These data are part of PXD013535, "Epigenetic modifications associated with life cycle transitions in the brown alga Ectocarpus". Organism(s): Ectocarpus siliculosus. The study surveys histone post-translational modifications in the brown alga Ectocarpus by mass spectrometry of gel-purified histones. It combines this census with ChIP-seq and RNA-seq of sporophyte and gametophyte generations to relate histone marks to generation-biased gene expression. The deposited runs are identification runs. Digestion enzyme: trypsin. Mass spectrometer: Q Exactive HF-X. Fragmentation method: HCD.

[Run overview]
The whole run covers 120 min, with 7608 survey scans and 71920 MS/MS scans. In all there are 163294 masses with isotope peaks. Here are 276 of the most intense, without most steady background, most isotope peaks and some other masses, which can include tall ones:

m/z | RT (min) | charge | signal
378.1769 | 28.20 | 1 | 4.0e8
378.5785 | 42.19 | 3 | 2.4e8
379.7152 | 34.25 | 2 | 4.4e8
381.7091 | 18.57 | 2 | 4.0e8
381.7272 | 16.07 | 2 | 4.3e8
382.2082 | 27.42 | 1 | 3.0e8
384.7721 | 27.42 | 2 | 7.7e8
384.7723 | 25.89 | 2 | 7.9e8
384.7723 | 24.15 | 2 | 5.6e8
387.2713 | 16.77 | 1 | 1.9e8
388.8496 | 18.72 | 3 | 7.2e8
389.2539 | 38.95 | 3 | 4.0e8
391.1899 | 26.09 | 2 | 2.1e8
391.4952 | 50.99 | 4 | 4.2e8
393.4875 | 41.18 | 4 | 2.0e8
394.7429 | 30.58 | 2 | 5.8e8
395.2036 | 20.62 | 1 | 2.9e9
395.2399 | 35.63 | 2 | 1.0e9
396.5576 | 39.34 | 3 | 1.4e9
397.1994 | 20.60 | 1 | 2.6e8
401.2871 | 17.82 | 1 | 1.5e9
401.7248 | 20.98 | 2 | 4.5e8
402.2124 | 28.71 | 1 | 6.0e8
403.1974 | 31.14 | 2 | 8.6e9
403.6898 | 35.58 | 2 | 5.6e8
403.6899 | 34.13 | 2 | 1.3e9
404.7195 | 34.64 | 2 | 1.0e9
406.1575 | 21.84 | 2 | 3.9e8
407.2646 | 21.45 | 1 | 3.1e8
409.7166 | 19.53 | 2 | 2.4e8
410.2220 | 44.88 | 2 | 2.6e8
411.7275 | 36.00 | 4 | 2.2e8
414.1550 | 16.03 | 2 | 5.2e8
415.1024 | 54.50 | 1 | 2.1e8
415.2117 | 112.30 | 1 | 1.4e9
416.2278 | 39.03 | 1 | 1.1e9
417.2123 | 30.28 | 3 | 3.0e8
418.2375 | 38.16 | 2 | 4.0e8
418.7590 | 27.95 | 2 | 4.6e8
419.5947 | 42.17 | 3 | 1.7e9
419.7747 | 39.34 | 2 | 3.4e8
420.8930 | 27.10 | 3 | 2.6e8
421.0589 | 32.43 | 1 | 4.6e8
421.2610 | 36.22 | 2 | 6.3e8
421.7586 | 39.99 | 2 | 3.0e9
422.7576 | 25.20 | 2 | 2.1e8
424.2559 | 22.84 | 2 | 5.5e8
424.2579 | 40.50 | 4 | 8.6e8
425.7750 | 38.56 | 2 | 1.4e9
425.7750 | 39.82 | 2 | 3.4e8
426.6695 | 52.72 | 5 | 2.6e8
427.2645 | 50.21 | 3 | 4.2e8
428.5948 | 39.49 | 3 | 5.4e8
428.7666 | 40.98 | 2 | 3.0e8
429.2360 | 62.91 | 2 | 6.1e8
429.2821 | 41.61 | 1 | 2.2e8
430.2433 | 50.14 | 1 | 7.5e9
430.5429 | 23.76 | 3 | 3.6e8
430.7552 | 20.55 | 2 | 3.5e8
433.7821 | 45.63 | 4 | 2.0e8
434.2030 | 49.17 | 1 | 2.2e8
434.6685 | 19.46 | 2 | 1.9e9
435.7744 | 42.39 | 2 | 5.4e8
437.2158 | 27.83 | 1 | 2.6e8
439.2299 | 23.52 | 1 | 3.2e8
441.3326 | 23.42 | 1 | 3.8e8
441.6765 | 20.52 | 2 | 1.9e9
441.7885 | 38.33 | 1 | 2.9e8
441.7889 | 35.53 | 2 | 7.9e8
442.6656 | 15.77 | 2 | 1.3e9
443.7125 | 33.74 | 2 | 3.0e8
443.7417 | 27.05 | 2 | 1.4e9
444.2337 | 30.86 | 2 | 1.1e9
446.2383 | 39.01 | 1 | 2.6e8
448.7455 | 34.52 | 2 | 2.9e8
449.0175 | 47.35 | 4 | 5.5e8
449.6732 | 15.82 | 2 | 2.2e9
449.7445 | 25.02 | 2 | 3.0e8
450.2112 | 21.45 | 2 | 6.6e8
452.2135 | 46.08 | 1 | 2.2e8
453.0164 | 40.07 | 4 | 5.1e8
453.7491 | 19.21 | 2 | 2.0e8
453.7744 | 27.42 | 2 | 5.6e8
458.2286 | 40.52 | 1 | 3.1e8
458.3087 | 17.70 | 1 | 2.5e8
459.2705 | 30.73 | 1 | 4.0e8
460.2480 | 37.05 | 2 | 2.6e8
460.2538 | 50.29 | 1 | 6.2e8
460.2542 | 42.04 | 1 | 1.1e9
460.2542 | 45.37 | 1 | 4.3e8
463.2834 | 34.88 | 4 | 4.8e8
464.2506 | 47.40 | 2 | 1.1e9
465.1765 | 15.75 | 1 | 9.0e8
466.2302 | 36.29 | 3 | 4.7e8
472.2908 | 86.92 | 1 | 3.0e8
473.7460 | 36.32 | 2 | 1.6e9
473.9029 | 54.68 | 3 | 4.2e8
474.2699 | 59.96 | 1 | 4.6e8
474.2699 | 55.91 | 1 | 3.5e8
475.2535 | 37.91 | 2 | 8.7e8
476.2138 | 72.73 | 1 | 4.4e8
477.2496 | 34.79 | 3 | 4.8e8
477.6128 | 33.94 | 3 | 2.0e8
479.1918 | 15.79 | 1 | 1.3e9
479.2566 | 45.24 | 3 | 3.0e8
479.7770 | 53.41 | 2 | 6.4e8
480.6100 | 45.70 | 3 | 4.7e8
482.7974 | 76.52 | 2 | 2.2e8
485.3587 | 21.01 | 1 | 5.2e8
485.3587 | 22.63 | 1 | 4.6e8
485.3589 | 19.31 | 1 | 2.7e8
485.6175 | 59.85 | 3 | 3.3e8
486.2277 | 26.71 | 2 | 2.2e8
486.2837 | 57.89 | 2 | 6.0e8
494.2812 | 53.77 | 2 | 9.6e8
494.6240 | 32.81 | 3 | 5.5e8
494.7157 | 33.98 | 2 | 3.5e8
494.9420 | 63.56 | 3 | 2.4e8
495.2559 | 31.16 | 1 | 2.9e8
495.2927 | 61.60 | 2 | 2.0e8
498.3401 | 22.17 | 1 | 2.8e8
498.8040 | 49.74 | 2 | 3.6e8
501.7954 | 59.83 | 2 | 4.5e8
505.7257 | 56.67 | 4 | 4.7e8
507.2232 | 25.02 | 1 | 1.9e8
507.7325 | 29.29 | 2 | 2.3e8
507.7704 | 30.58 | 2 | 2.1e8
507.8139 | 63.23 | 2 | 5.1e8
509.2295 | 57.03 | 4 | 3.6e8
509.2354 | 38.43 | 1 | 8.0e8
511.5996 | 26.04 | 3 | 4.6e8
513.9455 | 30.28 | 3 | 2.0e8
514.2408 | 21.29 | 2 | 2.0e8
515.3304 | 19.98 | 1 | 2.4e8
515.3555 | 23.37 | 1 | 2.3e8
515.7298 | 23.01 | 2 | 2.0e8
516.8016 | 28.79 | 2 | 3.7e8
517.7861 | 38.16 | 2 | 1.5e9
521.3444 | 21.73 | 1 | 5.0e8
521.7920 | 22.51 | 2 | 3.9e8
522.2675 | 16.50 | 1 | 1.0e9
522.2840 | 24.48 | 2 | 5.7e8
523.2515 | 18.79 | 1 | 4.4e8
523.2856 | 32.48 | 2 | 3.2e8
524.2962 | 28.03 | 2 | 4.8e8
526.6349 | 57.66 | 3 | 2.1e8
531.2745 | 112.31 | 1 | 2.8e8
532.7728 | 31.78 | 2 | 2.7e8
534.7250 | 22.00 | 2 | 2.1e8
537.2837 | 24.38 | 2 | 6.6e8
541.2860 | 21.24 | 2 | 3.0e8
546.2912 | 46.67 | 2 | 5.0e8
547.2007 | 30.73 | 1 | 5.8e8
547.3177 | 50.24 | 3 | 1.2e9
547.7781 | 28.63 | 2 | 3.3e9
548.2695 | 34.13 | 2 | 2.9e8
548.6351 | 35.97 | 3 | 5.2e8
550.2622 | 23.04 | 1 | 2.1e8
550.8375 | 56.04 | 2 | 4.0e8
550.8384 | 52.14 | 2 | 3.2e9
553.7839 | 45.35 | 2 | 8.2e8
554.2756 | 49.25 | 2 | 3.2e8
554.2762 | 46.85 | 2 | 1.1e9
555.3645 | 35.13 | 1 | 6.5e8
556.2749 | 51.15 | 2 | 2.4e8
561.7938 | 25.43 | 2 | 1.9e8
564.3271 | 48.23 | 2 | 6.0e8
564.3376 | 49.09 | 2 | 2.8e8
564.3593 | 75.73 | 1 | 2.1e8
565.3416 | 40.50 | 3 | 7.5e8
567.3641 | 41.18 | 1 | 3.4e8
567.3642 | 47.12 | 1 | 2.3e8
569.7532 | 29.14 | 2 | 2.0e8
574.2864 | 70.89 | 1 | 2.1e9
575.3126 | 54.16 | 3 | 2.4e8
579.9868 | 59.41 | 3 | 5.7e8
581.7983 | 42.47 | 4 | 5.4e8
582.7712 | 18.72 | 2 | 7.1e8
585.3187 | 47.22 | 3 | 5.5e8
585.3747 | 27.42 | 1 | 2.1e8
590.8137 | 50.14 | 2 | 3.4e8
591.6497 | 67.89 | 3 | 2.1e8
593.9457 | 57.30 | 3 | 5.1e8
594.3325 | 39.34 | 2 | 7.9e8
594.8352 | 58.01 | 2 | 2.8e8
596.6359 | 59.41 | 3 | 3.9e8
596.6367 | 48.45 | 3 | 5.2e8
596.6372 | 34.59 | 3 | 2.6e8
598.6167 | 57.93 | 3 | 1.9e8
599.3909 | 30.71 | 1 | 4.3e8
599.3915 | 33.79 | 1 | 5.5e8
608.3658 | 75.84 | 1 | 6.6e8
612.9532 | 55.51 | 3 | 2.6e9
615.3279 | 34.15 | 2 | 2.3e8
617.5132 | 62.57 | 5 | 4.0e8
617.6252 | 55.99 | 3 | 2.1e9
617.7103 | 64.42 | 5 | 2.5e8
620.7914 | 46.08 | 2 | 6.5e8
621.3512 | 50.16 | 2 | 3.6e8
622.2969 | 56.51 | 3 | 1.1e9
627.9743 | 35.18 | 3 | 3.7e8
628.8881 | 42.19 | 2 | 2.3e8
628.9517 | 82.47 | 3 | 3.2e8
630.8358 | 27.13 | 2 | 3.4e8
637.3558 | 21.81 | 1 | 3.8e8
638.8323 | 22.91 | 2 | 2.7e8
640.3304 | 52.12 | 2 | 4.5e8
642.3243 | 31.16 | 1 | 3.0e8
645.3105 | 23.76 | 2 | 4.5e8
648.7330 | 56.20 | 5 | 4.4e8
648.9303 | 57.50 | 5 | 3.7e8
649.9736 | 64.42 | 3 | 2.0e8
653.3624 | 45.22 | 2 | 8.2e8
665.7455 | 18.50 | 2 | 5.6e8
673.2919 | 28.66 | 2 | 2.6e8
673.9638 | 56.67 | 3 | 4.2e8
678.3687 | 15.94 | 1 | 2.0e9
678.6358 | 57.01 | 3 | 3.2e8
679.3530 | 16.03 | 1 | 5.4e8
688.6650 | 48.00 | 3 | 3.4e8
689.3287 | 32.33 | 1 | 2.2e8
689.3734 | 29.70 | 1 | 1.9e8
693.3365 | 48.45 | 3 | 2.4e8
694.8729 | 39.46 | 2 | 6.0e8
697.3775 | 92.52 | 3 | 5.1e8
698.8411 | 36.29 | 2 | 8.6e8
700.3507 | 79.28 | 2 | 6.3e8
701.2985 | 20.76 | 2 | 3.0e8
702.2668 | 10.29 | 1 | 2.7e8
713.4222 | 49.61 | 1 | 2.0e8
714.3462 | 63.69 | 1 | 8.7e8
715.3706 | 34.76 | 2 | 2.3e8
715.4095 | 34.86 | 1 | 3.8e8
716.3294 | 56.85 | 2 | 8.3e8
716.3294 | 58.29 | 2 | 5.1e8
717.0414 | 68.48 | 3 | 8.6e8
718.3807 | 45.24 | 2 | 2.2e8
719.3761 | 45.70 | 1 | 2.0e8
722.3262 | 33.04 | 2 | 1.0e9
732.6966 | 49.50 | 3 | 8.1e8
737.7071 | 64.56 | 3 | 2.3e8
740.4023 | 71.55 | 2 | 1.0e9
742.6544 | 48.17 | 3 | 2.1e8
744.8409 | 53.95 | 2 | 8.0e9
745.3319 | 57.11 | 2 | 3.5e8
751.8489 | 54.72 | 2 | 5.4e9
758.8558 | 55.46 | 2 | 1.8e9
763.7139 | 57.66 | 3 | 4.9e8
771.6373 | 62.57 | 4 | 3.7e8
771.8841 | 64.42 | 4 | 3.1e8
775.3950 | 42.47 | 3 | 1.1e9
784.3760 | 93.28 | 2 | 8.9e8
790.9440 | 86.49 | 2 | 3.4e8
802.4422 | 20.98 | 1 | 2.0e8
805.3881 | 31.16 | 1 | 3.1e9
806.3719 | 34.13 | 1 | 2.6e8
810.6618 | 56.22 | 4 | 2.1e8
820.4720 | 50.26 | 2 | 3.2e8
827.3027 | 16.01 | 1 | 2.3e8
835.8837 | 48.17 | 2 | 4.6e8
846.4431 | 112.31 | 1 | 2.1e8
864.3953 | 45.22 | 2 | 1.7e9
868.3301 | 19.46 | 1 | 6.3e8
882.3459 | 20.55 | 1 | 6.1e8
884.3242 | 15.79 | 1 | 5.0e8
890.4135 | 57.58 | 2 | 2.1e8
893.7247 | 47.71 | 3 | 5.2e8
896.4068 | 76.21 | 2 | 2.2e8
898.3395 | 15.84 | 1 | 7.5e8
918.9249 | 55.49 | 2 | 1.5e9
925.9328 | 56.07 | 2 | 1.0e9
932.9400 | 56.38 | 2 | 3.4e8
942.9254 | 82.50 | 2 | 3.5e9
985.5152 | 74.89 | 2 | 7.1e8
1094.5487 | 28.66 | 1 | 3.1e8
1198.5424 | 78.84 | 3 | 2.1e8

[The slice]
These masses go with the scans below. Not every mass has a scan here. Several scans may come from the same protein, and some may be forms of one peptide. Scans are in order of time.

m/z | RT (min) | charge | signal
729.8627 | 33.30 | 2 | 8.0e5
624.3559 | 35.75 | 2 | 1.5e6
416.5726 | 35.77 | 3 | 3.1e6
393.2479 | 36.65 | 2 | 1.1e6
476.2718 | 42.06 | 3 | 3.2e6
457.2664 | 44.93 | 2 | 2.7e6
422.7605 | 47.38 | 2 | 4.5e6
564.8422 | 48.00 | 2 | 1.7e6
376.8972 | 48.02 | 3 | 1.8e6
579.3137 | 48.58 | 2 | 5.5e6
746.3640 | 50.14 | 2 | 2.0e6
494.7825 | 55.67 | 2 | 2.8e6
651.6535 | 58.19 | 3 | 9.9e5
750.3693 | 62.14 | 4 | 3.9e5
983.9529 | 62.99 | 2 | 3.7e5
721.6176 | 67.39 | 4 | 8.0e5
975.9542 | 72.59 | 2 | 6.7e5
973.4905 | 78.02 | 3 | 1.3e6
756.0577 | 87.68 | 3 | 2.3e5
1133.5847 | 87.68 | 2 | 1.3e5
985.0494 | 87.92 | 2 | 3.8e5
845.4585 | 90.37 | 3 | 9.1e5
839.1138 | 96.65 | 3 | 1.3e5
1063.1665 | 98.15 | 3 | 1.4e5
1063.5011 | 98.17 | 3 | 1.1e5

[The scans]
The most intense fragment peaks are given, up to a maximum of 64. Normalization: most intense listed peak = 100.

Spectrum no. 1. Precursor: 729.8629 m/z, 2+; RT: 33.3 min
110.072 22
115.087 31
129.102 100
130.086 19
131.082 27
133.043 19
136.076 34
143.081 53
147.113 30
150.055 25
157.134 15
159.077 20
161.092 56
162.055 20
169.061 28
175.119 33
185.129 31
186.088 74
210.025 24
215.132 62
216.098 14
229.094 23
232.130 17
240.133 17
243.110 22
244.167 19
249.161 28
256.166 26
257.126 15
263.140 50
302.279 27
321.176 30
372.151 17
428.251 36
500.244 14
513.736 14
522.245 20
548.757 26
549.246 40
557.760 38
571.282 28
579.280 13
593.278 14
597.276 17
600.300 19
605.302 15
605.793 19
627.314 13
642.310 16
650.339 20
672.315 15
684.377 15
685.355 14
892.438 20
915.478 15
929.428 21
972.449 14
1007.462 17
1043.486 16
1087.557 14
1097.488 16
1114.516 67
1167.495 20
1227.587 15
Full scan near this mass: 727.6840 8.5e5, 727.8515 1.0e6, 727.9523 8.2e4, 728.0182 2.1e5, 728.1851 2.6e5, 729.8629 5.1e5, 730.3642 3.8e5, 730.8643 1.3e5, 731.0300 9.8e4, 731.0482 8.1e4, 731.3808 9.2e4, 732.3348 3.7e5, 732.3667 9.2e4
Best candidate: GQGETAADKNAALAAA (99%)
Fragment assignments: 143.08 = y2-18, 161.09 = y2, 169.06 = b2-17, 186.09 = b2, 232.13 = y3, 243.11 = b3, 256.17 = AAL internal, 257.13 = NAA internal, 372.15 = b4, 513.74 = b11-17(2+), 522.25 = b11(2+), 548.76 = b12-18(2+), 549.25 = b12-17(2+), 557.76 = b12(2+), 600.30 = y13-17(2+), 605.30 = b13-18(2+), 605.79 = b13-17(2+), 915.48 = y10, 972.45 = b10, 1043.49 = b11, 1087.56 = y12, 1097.49 = b12-17, 1114.52 = b12, 1227.59 = b13

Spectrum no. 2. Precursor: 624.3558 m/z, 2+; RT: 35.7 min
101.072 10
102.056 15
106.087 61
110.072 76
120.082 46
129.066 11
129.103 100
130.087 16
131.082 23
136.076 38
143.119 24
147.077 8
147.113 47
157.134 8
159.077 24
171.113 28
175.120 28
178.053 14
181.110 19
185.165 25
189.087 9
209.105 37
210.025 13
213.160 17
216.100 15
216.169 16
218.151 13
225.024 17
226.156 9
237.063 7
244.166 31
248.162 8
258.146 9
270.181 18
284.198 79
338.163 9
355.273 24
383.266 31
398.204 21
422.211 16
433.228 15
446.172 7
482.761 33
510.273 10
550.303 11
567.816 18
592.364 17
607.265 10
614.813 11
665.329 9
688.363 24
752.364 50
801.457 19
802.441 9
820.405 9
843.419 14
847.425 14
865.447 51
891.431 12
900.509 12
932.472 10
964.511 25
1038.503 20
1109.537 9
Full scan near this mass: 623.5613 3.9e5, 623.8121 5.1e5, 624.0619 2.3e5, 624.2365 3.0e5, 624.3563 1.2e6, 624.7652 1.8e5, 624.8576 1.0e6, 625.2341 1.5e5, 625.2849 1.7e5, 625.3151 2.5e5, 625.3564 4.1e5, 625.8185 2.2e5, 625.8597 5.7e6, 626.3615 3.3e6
Best candidate: LGIVISDKM[Oxidation]QK (99%)
Fragment assignments: 101.07 = imm. Q, 129.10 = y1-18, 130.09 = y1-17, 143.12 = a2, 147.11 = y1, 171.11 = b2, 258.15 = y2-17, 270.18 = GIV internal, 284.20 = b3, 355.27 = a4, 383.27 = b4, 422.21 = y3, 433.23 = y7(2+), 482.76 = y8(2+), 550.30 = y4, 567.82 = y10(2+), 665.33 = y5, 688.36 = y6-64, 752.36 = y6, 865.45 = y7, 964.51 = y8

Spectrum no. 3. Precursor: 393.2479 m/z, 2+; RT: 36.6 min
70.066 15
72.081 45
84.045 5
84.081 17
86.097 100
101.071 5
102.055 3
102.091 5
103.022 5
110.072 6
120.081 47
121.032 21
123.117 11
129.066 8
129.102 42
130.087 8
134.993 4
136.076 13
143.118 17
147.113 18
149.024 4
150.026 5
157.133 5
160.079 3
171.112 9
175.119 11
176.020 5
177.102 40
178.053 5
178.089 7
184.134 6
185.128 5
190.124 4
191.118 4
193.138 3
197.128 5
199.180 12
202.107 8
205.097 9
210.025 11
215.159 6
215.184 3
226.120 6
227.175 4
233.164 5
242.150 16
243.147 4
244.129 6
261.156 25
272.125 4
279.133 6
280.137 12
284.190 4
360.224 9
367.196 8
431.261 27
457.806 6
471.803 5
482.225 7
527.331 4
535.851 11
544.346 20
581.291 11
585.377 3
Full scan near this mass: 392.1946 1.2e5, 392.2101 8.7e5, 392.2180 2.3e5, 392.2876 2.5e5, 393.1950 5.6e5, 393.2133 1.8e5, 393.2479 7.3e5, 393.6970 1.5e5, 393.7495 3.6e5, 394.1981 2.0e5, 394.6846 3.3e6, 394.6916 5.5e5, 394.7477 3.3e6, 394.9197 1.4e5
Best candidate: AGLLAVNK (99%)
Fragment assignments: 72.08 = imm. V, 84.08 = imm. K-17, 86.10 = imm. L/I, 101.07 = a2, 129.07 = b2, 129.10 = y1-18, 130.09 = y1-17, 147.11 = y1, 242.15 = b3, 243.15 = y2-18, 244.13 = y2-17, 261.16 = y2, 360.22 = y3, 431.26 = y4, 544.35 = y5

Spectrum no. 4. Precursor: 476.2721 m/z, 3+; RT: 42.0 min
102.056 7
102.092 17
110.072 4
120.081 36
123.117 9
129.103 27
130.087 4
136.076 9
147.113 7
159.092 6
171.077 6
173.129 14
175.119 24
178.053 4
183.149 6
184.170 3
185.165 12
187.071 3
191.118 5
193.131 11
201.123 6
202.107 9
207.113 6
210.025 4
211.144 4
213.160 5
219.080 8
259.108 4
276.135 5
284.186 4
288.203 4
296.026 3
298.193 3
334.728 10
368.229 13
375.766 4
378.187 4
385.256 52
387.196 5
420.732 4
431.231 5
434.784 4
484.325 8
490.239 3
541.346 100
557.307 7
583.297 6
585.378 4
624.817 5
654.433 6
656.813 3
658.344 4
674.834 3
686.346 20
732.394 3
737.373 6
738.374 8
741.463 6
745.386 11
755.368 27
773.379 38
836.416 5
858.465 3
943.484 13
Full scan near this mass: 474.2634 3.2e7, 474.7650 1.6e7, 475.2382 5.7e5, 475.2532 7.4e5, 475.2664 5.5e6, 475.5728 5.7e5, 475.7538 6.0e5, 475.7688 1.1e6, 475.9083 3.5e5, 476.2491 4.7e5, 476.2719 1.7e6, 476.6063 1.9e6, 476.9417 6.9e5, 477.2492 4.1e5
Best candidate: IRETGESIGVPIR (99%)
Fragment assignments: 102.06 = imm. E, 173.13 = SI-28 internal, 175.12 = y1, 183.15 = PI-28 internal, 187.07 = GE internal, 191.12 = b3-18(2+), 193.13 = y3(2+), 201.12 = SI internal, 211.14 = PI internal, 288.20 = y2, 368.23 = y3-17, 378.19 = b7-18(2+), 385.26 = y3, 387.20 = b7(2+), 484.33 = y4, 541.35 = y5, 557.31 = b5, 654.43 = y6, 686.35 = b6, 741.46 = y7, 745.39 = a7, 755.37 = b7-18, 773.38 = b7, 943.48 = b9

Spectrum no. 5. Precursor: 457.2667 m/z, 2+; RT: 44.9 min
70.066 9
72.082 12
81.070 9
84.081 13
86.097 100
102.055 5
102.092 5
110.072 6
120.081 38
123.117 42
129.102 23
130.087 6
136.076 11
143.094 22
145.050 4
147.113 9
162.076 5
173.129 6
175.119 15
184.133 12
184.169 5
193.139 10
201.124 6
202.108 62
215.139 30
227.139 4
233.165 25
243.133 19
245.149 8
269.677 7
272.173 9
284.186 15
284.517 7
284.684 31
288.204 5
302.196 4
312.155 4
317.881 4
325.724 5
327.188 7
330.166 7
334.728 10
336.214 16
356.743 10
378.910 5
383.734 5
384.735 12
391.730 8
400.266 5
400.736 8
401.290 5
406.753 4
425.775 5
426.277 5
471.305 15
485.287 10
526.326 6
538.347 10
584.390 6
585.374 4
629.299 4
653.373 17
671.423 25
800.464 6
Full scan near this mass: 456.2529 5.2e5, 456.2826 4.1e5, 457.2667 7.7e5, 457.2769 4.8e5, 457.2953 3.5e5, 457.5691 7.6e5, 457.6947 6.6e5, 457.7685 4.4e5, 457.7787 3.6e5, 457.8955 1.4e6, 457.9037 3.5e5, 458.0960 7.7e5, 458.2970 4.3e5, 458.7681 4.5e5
Best candidate: FIDHLLR (99%)
Fragment assignments: 86.10 = imm. L/I, 110.07 = imm. H, 120.08 = imm. F, 175.12 = y1, 233.17 = a2, 269.68 = y4(2+), 288.20 = y2, 327.19 = y5(2+), 383.73 = y6(2+), 401.29 = y3, 538.35 = y4, 653.37 = y5

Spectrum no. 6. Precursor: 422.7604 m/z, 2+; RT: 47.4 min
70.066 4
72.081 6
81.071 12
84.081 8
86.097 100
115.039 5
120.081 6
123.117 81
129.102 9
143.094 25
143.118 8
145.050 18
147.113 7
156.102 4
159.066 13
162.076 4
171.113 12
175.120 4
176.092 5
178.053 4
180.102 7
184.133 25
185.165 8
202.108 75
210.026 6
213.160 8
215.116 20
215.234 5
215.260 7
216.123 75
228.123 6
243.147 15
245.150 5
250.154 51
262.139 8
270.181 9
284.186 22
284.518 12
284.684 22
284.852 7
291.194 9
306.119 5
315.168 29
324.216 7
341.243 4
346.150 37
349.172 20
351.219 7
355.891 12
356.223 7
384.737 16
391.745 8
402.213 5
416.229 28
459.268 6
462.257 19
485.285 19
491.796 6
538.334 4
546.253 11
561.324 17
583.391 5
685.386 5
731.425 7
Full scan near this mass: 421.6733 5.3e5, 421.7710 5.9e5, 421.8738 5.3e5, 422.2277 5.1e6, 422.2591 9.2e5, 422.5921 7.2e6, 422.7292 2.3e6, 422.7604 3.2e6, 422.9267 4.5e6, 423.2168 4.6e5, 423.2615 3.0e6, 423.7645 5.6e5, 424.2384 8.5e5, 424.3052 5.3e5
Compared with scan 2, this peptide measures about 403.19 Da lighter. Recurring here: scan 2's b2 and y1. Moved by the same mass: scan 2's y5 to 262.14 (y2 here), y6 to 349.17 (y3 here), y7 to 462.26 (y4 here), y8 to 561.32 (y5 here).
Best candidate: LGIVISDK (99%)
Fragment assignments: 72.08 = imm. V, 84.08 = imm. K-17, 86.10 = imm. L/I, 129.10 = y1-18, 143.12 = a2, 147.11 = y1, 171.11 = b2, 262.14 = y2, 270.18 = GIV internal, 349.17 = y3, 462.26 = y4, 561.32 = y5, 731.43 = y7

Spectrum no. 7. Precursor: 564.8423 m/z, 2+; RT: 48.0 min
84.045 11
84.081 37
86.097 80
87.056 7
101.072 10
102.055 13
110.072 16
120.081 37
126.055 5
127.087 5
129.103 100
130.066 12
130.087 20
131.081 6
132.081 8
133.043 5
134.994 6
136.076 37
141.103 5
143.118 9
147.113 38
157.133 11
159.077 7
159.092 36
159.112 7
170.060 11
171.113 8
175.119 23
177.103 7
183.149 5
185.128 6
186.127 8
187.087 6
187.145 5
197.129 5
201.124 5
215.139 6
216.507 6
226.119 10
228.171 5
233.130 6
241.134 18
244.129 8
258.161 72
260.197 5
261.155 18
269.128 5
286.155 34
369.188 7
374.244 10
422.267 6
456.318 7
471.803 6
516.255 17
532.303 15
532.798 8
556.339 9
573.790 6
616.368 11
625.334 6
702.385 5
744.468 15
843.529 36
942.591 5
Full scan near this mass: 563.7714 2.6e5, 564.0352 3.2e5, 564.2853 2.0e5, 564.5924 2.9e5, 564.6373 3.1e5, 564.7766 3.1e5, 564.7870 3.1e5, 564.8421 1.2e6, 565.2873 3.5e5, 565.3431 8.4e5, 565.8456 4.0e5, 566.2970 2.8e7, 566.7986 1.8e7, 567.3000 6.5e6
Best candidate: WVVKEILNK (99%)
Fragment assignments: 84.05 = imm. E-18, 84.08 = imm. K-17, 86.10 = imm. L/I, 87.06 = imm. N, 102.06 = imm. E, 129.10 = y1-18, 130.09 = y1-17, 147.11 = y1, 159.09 = imm. W, 228.17 = VK internal, 244.13 = y2-17, 258.16 = a2, 261.16 = y2, 286.16 = b2, 374.24 = y3, 422.27 = y7(2+), 471.80 = y8(2+), 616.37 = y5, 625.33 = b5-17, 744.47 = y6, 843.53 = y7, 942.59 = y8

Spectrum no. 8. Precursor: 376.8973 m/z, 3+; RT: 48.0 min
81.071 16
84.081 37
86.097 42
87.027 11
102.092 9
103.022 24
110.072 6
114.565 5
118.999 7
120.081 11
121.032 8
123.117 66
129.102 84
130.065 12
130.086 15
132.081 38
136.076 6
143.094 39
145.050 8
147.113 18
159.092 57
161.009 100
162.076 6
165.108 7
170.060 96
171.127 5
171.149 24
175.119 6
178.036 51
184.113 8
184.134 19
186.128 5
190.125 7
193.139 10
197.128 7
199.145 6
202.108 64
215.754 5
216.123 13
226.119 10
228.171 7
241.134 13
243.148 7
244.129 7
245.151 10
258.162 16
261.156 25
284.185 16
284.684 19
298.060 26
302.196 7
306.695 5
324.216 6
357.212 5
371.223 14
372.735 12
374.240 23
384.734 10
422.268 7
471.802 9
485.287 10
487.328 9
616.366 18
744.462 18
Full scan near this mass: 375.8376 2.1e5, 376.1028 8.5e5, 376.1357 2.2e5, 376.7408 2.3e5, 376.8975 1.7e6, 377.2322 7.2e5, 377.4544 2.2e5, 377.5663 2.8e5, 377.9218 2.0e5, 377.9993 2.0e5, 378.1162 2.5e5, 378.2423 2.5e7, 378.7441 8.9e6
The same neutral mass as scan 7, in a different charge state and at about the same time. Recurring here: scan 7's y1, y2, y3, y5, y6, y7(2+) and y8(2+).
Best candidate: WVVKEILNK (99%)
Fragment assignments: 84.08 = imm. K-17, 86.10 = imm. L/I, 129.10 = y1-18, 130.09 = y1-17, 147.11 = y1, 159.09 = imm. W, 243.15 = y2-18, 244.13 = y2-17, 258.16 = a2, 261.16 = y2, 357.21 = y3-17, 371.22 = prec-17(3+), 372.74 = y6(2+), 374.24 = y3, 422.27 = y7(2+), 471.80 = y8(2+), 487.33 = y4, 616.37 = y5, 744.46 = y6

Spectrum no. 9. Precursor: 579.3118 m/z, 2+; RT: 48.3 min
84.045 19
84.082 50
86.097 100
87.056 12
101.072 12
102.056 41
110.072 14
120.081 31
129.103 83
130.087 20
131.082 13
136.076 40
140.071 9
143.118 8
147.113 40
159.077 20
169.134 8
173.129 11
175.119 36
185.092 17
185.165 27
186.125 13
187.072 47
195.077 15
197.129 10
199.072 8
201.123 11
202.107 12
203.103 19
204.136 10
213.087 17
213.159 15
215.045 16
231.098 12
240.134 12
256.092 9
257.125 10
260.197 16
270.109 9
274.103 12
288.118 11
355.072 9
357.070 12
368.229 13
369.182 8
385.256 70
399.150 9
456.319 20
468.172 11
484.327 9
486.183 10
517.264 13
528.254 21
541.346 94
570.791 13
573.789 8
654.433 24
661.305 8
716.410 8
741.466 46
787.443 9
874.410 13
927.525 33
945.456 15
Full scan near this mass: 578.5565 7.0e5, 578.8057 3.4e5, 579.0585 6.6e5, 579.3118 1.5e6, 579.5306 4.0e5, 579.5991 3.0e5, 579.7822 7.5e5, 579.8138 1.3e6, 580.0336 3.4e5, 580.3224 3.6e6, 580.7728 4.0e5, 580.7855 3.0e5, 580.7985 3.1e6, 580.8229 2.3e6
Compared with scan 4, this peptide measures about 269.19 Da lighter. Shared peaks include scan 4's y1, y3, y4, y5, y6 and y7. Moved by the same mass: scan 4's b5 to 288.12 (b3 here).
Best candidate: ETGESIGVPIR (99%)
Fragment assignments: 84.05 = imm. E-18, 86.10 = imm. L/I, 102.06 = a1, 131.08 = TG-28 internal, 159.08 = TG internal, 169.13 = VP-28 internal, 173.13 = SI-28 internal, 175.12 = y1, 187.07 = GE internal, 197.13 = VP internal, 201.12 = SI internal, 203.10 = a2, 213.09 = b2-18, 231.10 = b2, 256.09 = GES-18 internal, 270.11 = b3-18, 274.10 = GES internal, 288.12 = b3, 368.23 = y3-17, 385.26 = y3, 399.15 = b4-18, 484.33 = y4, 486.18 = b5-18, 541.35 = y5, 654.43 = y6, 741.47 = y7, 927.53 = y9

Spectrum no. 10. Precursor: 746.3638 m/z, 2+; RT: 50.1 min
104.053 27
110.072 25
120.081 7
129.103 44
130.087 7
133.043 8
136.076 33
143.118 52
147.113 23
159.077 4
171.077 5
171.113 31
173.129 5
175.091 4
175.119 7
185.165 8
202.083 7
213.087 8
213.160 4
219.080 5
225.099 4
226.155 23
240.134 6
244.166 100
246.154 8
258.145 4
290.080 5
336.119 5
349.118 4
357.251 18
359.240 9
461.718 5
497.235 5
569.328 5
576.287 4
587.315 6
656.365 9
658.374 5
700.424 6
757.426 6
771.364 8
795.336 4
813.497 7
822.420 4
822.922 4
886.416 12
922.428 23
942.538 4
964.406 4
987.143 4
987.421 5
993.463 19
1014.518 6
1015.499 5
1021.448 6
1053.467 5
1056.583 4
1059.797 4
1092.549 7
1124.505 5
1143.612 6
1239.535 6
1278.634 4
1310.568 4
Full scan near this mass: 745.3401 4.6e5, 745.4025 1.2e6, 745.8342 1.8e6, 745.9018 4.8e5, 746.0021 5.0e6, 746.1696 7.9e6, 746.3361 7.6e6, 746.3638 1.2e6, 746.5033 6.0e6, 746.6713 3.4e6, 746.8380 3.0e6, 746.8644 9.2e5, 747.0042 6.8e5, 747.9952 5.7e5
Best candidate: SGGM[Oxidation]SNELNNIIAR (90%)
Fragment assignments: 104.05 = imm. M, 175.12 = y1, 202.08 = b3, 246.15 = y2, 349.12 = b4, 359.24 = y3, 813.50 = y7, 942.54 = y8, 1056.58 = y9, 1143.61 = y10

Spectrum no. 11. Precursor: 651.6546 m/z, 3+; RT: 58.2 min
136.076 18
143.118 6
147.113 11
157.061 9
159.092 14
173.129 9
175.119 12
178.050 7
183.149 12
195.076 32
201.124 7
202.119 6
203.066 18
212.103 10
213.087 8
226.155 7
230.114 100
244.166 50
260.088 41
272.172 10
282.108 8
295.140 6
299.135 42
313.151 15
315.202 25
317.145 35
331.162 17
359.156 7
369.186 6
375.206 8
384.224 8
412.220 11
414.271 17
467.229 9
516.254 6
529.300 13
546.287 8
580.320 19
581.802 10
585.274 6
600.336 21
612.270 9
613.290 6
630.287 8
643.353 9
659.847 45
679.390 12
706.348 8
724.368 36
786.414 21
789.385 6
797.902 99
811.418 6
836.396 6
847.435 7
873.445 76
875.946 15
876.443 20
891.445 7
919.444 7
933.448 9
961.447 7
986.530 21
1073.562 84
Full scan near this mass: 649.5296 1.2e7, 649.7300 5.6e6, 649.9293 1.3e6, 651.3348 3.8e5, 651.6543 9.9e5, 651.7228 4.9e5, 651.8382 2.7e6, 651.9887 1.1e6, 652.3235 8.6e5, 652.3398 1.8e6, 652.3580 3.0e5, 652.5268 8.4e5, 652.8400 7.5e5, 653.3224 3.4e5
Best candidate: SDGVFEGVAIGGDRYPGTR (99%)
Fragment assignments: 136.08 = imm. Y, 175.12 = y1, 203.07 = b2, 260.09 = b3, 331.16 = a4, 359.16 = b4, 375.21 = y6(2+), 546.29 = y10(2+), 581.80 = y11(2+), 659.85 = y13(2+), 724.37 = y14(2+), 789.39 = y15-17(2+), 797.90 = y15(2+), 847.44 = y16(2+), 875.95 = y17(2+), 876.44 = y17(2+)+i, 961.45 = y9-17

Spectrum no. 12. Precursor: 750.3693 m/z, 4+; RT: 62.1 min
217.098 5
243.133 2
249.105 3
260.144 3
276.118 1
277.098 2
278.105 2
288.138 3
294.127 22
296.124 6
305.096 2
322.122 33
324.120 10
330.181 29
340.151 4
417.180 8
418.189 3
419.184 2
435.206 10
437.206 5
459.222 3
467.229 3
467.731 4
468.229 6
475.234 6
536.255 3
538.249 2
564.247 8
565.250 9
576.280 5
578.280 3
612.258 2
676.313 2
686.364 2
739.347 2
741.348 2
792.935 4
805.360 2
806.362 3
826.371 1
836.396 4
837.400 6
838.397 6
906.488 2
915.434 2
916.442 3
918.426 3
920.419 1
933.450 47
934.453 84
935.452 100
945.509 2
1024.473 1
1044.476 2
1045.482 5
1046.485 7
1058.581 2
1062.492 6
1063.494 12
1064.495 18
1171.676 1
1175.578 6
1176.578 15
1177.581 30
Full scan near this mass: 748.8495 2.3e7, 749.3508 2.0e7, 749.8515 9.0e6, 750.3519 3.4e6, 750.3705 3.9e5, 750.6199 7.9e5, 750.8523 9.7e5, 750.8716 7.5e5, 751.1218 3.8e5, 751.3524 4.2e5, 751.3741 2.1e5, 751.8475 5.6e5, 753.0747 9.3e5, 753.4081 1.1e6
Best candidate: YLAHDPENSC[Carbamidomethyl]NIGDQILLEESRPLSK (90%)
Fragment assignments: 243.13 = b4(2+), 330.18 = b3-18, 792.94 = y14(2+), 826.37 = b7, 906.49 = y16(2+), 945.51 = y8, 1058.58 = y9, 1171.68 = y10

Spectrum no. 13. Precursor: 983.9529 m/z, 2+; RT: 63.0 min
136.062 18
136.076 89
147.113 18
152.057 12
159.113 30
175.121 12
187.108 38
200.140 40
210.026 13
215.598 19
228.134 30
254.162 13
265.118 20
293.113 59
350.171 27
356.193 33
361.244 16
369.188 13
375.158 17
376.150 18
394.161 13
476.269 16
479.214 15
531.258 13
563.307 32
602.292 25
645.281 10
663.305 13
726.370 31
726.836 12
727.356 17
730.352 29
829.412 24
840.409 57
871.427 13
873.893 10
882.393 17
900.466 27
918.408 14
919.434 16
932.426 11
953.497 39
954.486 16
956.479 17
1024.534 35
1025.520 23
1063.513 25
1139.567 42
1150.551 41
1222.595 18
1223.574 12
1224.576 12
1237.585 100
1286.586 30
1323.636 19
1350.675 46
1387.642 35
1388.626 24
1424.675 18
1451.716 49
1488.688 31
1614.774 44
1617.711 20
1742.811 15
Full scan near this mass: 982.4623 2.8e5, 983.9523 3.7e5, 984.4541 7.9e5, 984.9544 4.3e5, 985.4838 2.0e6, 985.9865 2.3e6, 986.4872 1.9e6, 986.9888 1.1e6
Best candidate: SVYETTM[Oxidation]DALNYSDTIK (99%)
Fragment assignments: 136.08 = imm. Y, 147.11 = y1, 159.11 = a2, 187.11 = b2, 350.17 = b3, 361.24 = y3, 376.15 = YET-18 internal, 394.16 = YET internal, 476.27 = y4, 479.21 = b4, 563.31 = y5, 663.31 = b6-18, 726.37 = y6, 840.41 = y7, 882.39 = y15-17(2+), 953.50 = y8, 1024.53 = y9, 1139.57 = y10, 1222.60 = y11-64, 1286.59 = y11, 1323.64 = y12-64, 1387.64 = y12, 1488.69 = y13, 1617.71 = y14

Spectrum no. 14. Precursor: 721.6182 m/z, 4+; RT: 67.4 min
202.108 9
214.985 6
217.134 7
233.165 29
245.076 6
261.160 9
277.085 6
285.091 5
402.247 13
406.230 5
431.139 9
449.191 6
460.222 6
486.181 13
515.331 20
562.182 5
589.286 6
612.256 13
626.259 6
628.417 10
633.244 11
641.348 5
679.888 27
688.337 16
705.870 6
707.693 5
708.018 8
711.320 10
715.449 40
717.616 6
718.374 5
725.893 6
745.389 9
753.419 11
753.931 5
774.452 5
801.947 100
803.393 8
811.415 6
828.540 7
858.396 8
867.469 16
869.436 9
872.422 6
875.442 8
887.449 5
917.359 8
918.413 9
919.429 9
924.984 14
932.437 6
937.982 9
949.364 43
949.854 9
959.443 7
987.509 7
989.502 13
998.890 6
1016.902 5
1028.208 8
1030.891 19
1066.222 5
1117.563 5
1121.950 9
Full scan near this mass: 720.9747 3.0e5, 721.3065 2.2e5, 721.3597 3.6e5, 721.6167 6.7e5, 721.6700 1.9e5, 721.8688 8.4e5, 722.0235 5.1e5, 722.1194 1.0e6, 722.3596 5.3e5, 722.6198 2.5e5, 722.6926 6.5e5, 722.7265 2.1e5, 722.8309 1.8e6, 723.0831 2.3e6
Best candidate: FIEM[Oxidation]ILM[Oxidation]VTADHGPAVSGAHNTIVTAR (90%)
Fragment assignments: 233.17 = a2, 261.16 = b2, 707.69 = y21(3+), 725.89 = y15(2+), 745.39 = y22(3+), 774.45 = y7, 887.45 = y18(2+), 937.98 = y19(2+), 987.51 = y20(2+), 1117.56 = y22(2+)

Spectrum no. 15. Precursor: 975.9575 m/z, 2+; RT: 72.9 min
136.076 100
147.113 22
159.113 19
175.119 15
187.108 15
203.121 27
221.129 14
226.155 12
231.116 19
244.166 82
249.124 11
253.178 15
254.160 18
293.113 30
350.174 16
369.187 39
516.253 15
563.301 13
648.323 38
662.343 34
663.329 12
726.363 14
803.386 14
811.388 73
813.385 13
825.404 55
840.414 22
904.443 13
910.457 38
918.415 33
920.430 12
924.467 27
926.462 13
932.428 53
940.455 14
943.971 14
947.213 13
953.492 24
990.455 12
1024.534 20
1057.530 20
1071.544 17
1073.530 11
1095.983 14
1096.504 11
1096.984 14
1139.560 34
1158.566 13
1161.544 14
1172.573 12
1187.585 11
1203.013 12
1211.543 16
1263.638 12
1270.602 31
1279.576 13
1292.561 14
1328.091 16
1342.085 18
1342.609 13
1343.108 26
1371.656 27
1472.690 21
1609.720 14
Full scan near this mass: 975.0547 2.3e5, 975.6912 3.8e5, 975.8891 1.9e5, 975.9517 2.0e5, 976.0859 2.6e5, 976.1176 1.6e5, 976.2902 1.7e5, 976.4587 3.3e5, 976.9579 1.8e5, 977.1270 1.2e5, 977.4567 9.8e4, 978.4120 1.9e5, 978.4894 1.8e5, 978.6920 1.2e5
Compared with scan 13, this peptide measures about 15.99 Da lighter. Recurring here: scan 13's b3, y1, y5, y6, y7, y8, y9 and y10. Moved by the same mass: scan 13's y11 to 1270.60, y12 to 1371.66, y13 to 1472.69.
Best candidate: SVYETTMDALNYSDTIK (99%)
Fragment assignments: 136.08 = imm. Y, 147.11 = y1, 159.11 = a2, 187.11 = b2, 350.17 = b3, 563.30 = y5, 726.36 = y6, 840.41 = y7, 932.43 = y16(2+), 953.49 = y8, 1024.53 = y9, 1139.56 = y10, 1270.60 = y11, 1371.66 = y12, 1472.69 = y13

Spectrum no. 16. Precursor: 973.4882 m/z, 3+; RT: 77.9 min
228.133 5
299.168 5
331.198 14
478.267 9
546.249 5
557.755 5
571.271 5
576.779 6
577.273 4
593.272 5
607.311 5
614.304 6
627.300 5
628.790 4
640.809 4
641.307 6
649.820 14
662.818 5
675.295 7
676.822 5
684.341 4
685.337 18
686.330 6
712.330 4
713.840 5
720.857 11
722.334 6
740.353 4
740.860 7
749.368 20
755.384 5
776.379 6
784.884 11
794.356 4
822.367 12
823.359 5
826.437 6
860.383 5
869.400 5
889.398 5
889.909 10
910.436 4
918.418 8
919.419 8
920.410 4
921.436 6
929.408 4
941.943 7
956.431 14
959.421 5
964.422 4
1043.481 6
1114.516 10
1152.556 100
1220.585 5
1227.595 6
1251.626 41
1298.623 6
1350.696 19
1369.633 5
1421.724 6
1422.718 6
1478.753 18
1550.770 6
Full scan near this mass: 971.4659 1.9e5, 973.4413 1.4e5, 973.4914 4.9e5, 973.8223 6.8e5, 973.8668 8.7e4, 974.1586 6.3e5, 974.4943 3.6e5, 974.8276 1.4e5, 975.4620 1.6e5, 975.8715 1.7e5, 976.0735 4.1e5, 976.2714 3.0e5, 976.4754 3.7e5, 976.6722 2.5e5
Relative to scan 1, this peptide measures about 1459.73 Da heavier. Recurring here: that scan's b11, b12, b12(2+) and b13.
Best candidate: GQGETAADKNAALAAAGAVVPVSFDEFPSK (99%)
Fragment assignments: 228.13 = GAV internal, 299.17 = AGAV internal, 331.20 = y3, 478.27 = y4, 557.76 = b12(2+), 576.78 = y10(2+), 607.31 = y5, 614.30 = b13(2+), 640.81 = b14-18(2+), 641.31 = b14-17(2+), 649.82 = b14(2+), 675.30 = PVSFDE internal, 676.82 = b15-17(2+), 685.34 = b15(2+), 712.33 = b16-17(2+), 720.86 = b16(2+), 722.33 = y6, 740.35 = b17-18(2+), 740.86 = b17-17(2+), 749.37 = b17(2+), 776.38 = b18-17(2+), 784.88 = b18(2+), 869.40 = y7, 956.43 = y8, 1043.48 = b11, 1114.52 = b12, 1152.56 = y10, 1227.60 = b13, 1251.63 = y11, 1298.62 = b14, 1350.70 = y12, 1421.72 = y13, 1422.72 = b16-18, 1478.75 = y14, 1550.77 = b18-18

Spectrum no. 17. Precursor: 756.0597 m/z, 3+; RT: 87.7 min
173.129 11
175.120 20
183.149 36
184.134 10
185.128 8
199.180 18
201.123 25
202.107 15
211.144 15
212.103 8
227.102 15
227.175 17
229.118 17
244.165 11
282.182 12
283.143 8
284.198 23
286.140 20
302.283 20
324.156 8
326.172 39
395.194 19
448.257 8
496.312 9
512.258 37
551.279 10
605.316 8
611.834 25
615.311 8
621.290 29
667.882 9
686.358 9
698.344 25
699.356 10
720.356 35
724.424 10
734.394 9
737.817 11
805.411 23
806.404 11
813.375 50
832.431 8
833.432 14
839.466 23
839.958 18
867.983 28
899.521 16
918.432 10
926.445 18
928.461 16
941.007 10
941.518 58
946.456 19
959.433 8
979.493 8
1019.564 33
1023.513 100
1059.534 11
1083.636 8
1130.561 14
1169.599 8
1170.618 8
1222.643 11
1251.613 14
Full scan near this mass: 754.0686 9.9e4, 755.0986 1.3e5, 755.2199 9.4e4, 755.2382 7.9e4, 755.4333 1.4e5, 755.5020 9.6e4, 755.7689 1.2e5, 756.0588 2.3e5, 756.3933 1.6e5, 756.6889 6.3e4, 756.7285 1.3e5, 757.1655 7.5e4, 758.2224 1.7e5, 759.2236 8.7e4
Best candidate: LAPEPPAEPIDIPIDFTSSTR (99%)
Fragment assignments: 175.12 = y1, 185.13 = b2, 282.18 = b3, 324.16 = PEP internal, 326.17 = PID internal, 395.19 = APEP internal, 512.26 = y9(2+), 551.28 = y5, 621.29 = PEPPAE internal, 698.34 = y6, 805.41 = b8, 813.38 = y7, 926.45 = y8, 928.46 = y17(2+), 1023.51 = y9, 1130.56 = b11, 1251.61 = y11

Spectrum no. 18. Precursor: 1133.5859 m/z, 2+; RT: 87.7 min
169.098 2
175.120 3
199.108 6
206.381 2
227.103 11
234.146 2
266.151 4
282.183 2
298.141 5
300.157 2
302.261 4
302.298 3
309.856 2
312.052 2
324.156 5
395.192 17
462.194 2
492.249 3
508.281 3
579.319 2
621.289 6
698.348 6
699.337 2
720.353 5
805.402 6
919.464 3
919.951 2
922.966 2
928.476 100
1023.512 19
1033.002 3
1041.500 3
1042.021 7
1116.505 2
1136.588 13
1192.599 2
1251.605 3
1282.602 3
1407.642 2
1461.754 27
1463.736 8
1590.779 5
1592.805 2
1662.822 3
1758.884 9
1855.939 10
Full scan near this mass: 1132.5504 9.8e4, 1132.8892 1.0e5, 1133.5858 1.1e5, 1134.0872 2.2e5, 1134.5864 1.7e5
Same neutral mass as scan 17, at another charge and at about the same time. The peaks in common include that scan's b3, b8, y1, y6, y9, y11 and y17(2+).
Best candidate: LAPEPPAEPIDIPIDFTSSTR (99%)
Fragment assignments: 169.10 = AP internal, 175.12 = y1, 199.11 = PE-28 internal, 227.10 = PE internal, 266.15 = PPA internal, 282.18 = b3, 298.14 = APE internal, 324.16 = PEP internal, 395.19 = APEP internal, 508.28 = b5, 621.29 = PEPPAE internal, 698.35 = y6, 805.40 = b8, 919.46 = y17-18(2+), 919.95 = y17-17(2+), 928.48 = y17(2+), 1023.51 = y9, 1033.00 = y19-17(2+), 1136.59 = y10, 1251.61 = y11, 1461.75 = y13, 1590.78 = y14, 1758.88 = y16, 1855.94 = y17

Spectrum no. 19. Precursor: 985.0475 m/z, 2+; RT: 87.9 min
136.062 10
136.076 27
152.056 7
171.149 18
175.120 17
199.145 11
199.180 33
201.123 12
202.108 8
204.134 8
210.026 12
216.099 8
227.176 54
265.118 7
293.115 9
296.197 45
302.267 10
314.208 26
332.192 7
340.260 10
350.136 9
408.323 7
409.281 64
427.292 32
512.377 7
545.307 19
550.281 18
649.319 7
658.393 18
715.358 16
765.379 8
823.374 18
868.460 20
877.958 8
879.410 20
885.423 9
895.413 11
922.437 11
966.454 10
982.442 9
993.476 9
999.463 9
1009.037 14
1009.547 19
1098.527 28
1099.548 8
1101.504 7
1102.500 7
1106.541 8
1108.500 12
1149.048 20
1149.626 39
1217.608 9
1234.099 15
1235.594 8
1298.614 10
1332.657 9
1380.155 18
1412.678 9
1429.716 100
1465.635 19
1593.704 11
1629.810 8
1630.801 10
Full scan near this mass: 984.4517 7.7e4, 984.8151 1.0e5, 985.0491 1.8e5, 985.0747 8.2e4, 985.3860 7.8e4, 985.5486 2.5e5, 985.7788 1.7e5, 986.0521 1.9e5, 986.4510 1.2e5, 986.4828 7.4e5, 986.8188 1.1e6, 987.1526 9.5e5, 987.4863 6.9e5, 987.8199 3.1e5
Best candidate: LLLSLPDTDTEILNVQGK (99%)
Fragment assignments: 199.18 = a2, 204.13 = y2, 227.18 = b2, 296.20 = LLS-18 internal, 314.21 = LLS internal, 332.19 = y3, 340.26 = b3, 409.28 = b4-18, 427.29 = b4, 545.31 = y5, 550.28 = y10-17(2+), 658.39 = y6, 715.36 = y13(2+), 1099.55 = y10-17, 1332.66 = y12, 1412.68 = y13-17, 1429.72 = y13, 1629.81 = y15, 1630.80 = y15+i

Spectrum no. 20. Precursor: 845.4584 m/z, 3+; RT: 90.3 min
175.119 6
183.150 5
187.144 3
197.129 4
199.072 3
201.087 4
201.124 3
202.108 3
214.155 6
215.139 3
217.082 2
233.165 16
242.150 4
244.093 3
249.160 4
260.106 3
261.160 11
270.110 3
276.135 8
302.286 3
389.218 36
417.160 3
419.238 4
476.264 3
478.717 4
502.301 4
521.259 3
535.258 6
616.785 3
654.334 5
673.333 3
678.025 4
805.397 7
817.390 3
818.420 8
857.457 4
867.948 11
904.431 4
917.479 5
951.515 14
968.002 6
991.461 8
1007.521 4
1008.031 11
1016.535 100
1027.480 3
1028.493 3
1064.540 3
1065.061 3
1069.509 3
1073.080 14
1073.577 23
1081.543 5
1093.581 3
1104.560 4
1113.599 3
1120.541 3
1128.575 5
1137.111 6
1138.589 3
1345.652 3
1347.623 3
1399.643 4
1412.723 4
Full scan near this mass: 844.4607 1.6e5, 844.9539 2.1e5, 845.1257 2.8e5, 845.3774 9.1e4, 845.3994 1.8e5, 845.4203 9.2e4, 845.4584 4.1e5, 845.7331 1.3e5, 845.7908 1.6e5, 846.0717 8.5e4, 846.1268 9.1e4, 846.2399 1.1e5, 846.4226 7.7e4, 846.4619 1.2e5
Best candidate: LFQLPTVVNNEIVDTGAFRPFR selected as M+1 (90%)
Fragment assignments: 175.12 = y1, 199.07 = DT-18 internal, 201.12 = TV internal, 214.16 = QL-28 internal, 217.08 = DT internal, 233.17 = a2, 242.15 = QL internal, 244.09 = NE internal, 261.16 = b2, 276.14 = FQ internal, 389.22 = b3, 419.24 = y3, 476.26 = y8(2+), 502.30 = b4, 818.42 = y14(2+), 867.95 = y15(2+), 917.48 = y16(2+), 951.52 = y8, 968.00 = y17(2+), 1007.52 = y18-18(2+), 1008.03 = y18-17(2+), 1016.54 = y18(2+), 1073.08 = y19(2+), 1073.58 = y19(2+)+i, 1128.58 = y20-17(2+), 1137.11 = y20(2+)

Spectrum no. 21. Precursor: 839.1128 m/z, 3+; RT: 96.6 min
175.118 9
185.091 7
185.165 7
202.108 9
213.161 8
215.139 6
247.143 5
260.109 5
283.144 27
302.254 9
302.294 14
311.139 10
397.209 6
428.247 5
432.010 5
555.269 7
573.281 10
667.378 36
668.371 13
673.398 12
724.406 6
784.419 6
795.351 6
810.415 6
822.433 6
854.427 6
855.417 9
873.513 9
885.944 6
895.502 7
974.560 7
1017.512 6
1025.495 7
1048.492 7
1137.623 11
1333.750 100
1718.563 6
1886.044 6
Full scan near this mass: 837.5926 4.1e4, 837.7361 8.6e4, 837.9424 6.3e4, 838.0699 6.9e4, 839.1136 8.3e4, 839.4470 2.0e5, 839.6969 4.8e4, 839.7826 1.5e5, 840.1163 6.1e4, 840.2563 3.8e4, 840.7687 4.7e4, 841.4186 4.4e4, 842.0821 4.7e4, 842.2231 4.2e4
Best candidate: FYWGTAETLIPVYTSIAEAVKR (90%)
Fragment assignments: 175.12 = y1, 215.14 = TL internal, 283.14 = a2, 311.14 = b2, 428.25 = EAVK internal, 667.38 = y12(2+), 673.40 = y6, 873.51 = y8, 895.50 = y16(2+), 974.56 = y9, 1137.62 = y10, 1333.75 = y12

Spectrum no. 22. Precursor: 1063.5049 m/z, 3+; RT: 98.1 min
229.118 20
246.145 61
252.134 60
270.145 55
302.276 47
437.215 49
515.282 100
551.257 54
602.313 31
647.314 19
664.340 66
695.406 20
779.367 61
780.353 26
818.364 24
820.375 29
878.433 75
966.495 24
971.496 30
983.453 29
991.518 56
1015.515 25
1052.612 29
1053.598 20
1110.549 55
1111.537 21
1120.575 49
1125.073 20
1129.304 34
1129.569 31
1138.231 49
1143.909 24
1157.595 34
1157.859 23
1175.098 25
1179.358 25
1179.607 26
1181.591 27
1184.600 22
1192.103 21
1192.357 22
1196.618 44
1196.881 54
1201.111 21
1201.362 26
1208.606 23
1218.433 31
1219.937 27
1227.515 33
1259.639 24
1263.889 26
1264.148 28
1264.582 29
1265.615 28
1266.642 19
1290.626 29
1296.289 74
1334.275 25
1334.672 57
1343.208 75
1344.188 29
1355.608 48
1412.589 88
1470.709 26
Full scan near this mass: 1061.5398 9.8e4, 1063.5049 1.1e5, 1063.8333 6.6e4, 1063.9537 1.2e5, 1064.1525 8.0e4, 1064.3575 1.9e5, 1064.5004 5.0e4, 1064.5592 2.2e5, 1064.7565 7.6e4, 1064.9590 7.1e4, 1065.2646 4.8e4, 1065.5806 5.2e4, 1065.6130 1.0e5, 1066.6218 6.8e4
Best candidate: YQDNPTVSM[Oxidation]LVLLGEVGGADEYDVC[Carbamidomethyl]DALK selected as M+1 (60%)
Fragment assignments: 818.36 = b7, 820.38 = y7, 983.45 = y8, 1227.52 = y10, 1264.58 = b11, 1412.59 = y13

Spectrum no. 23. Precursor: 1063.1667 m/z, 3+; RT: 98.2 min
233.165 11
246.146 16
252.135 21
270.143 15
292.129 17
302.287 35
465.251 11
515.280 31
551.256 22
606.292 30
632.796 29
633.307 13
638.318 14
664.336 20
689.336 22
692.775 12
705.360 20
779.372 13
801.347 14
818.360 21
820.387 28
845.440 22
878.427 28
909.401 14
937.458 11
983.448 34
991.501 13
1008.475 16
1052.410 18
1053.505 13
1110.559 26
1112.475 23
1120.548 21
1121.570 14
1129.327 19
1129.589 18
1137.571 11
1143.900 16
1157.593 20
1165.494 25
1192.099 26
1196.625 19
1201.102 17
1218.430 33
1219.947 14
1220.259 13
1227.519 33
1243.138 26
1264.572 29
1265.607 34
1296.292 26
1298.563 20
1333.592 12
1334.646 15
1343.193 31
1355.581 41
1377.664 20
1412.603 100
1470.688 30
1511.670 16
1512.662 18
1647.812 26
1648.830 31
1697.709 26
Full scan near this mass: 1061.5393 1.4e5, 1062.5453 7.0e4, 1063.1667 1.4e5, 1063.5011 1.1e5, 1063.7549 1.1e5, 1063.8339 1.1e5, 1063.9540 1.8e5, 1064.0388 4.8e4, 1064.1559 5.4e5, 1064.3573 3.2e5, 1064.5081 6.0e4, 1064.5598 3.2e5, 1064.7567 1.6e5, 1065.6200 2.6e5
Best candidate: YQDNPTVSM[Oxidation]LVLLGEVGGADEYDVC[Carbamidomethyl]DALK (99%)
Fragment assignments: 292.13 = b2, 606.29 = y5, 705.36 = y6, 801.35 = b7-17, 818.36 = b7, 820.39 = y7, 983.45 = y8, 1112.48 = y9, 1227.52 = y10, 1264.57 = b11, 1298.56 = y11, 1355.58 = y12, 1377.66 = b12, 1412.60 = y13, 1511.67 = y14, 1512.66 = y14+i, 1697.71 = y16

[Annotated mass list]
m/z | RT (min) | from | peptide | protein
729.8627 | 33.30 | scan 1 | GQGETAADKNAALAAA | ATP-citrate synthase (D7FN48)
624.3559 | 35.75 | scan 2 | LGIVISDKM[Oxidation]QK | rps17
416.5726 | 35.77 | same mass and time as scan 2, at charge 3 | LGIVISDKM[Oxidation]QK | rps17
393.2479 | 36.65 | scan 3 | AGLLAVNK | ATP-citrate synthase (D7FN48)
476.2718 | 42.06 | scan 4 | IRETGESIGVPIR | ATP-citrate synthase (D7FN48)
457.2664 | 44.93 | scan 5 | FIDHLLR | ATP-citrate synthase (D7FN48)
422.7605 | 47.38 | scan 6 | LGIVISDK | rps17
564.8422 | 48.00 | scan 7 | WVVKEILNK | rps17
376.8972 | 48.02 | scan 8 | WVVKEILNK | rps17
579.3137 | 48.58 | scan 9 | ETGESIGVPIR | ATP-citrate synthase (D7FN48)
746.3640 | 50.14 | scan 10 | SGGM[Oxidation]SNELNNIIAR | ATP-citrate synthase (D7FN48)
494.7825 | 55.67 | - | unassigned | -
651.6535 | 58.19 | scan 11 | SDGVFEGVAIGGDRYPGTR | ATP-citrate synthase (D7FN48)
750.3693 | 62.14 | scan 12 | YLAHDPENSC[Carbamidomethyl]NIGDQILLEESRPLSK | rps17
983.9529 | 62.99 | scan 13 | SVYETTM[Oxidation]DALNYSDTIK | ATP-citrate synthase (D7FN48)
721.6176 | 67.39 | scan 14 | FIEM[Oxidation]ILM[Oxidation]VTADHGPAVSGAHNTIVTAR | ATP-citrate synthase (D7FN48)
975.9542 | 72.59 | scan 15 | SVYETTMDALNYSDTIK | ATP-citrate synthase (D7FN48)
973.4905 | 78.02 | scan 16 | GQGETAADKNAALAAAGAVVPVSFDEFPSK | ATP-citrate synthase (D7FN48)
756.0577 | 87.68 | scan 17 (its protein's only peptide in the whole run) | LAPEPPAEPIDIPIDFTSSTR | SHSP domain-containing protein (D7G5P0) (rests on one peptide)
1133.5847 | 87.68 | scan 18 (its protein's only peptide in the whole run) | LAPEPPAEPIDIPIDFTSSTR | SHSP domain-containing protein (D7G5P0) (rests on one peptide)
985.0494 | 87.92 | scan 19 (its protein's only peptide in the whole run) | LLLSLPDTDTEILNVQGK | Uncharacterized protein (D8LP11) (rests on one peptide)
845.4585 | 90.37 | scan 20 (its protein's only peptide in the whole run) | LFQLPTVVNNEIVDTGAFRPFR selected as M+1 | SHSP domain-containing protein (D7G5P0) (rests on one peptide)
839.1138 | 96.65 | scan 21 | FYWGTAETLIPVYTSIAEAVKR | ATP-citrate synthase (D7FN48)
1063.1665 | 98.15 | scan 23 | YQDNPTVSM[Oxidation]LVLLGEVGGADEYDVC[Carbamidomethyl]DALK | ATP-citrate synthase (D7FN48)
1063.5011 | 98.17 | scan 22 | YQDNPTVSM[Oxidation]LVLLGEVGGADEYDVC[Carbamidomethyl]DALK selected as M+1 (uncertain) | ATP-citrate synthase (D7FN48), if the peptide is right

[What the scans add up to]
- Scans 1, 3, 4, 5, 9, 10, 11, 13, 14, 15, 16, 21 and 23: 12 peptides of ATP-citrate synthase (Esi_0175_0014, D7FN48). These scans cover residues 76-83, 398-410, 541-562, 577-593, 664-677, 679-733, 768-797 and 890-916 of its 1098 residues. Scan 22 may belong here too.
- Scans 2, 6, 7, 8 and 12: 4 peptides of Small ribosomal subunit protein uS17c (rps17, D1J743). These scans cover residues 7-17, 42-67 and 71-79 of its 84 residues.
- Scans 17, 18 and 20: 2 peptides of SHSP domain-containing protein (Esi_0067_0009, D7G5P0). These scans cover residues 40-61 and 240-260 of its 299 residues.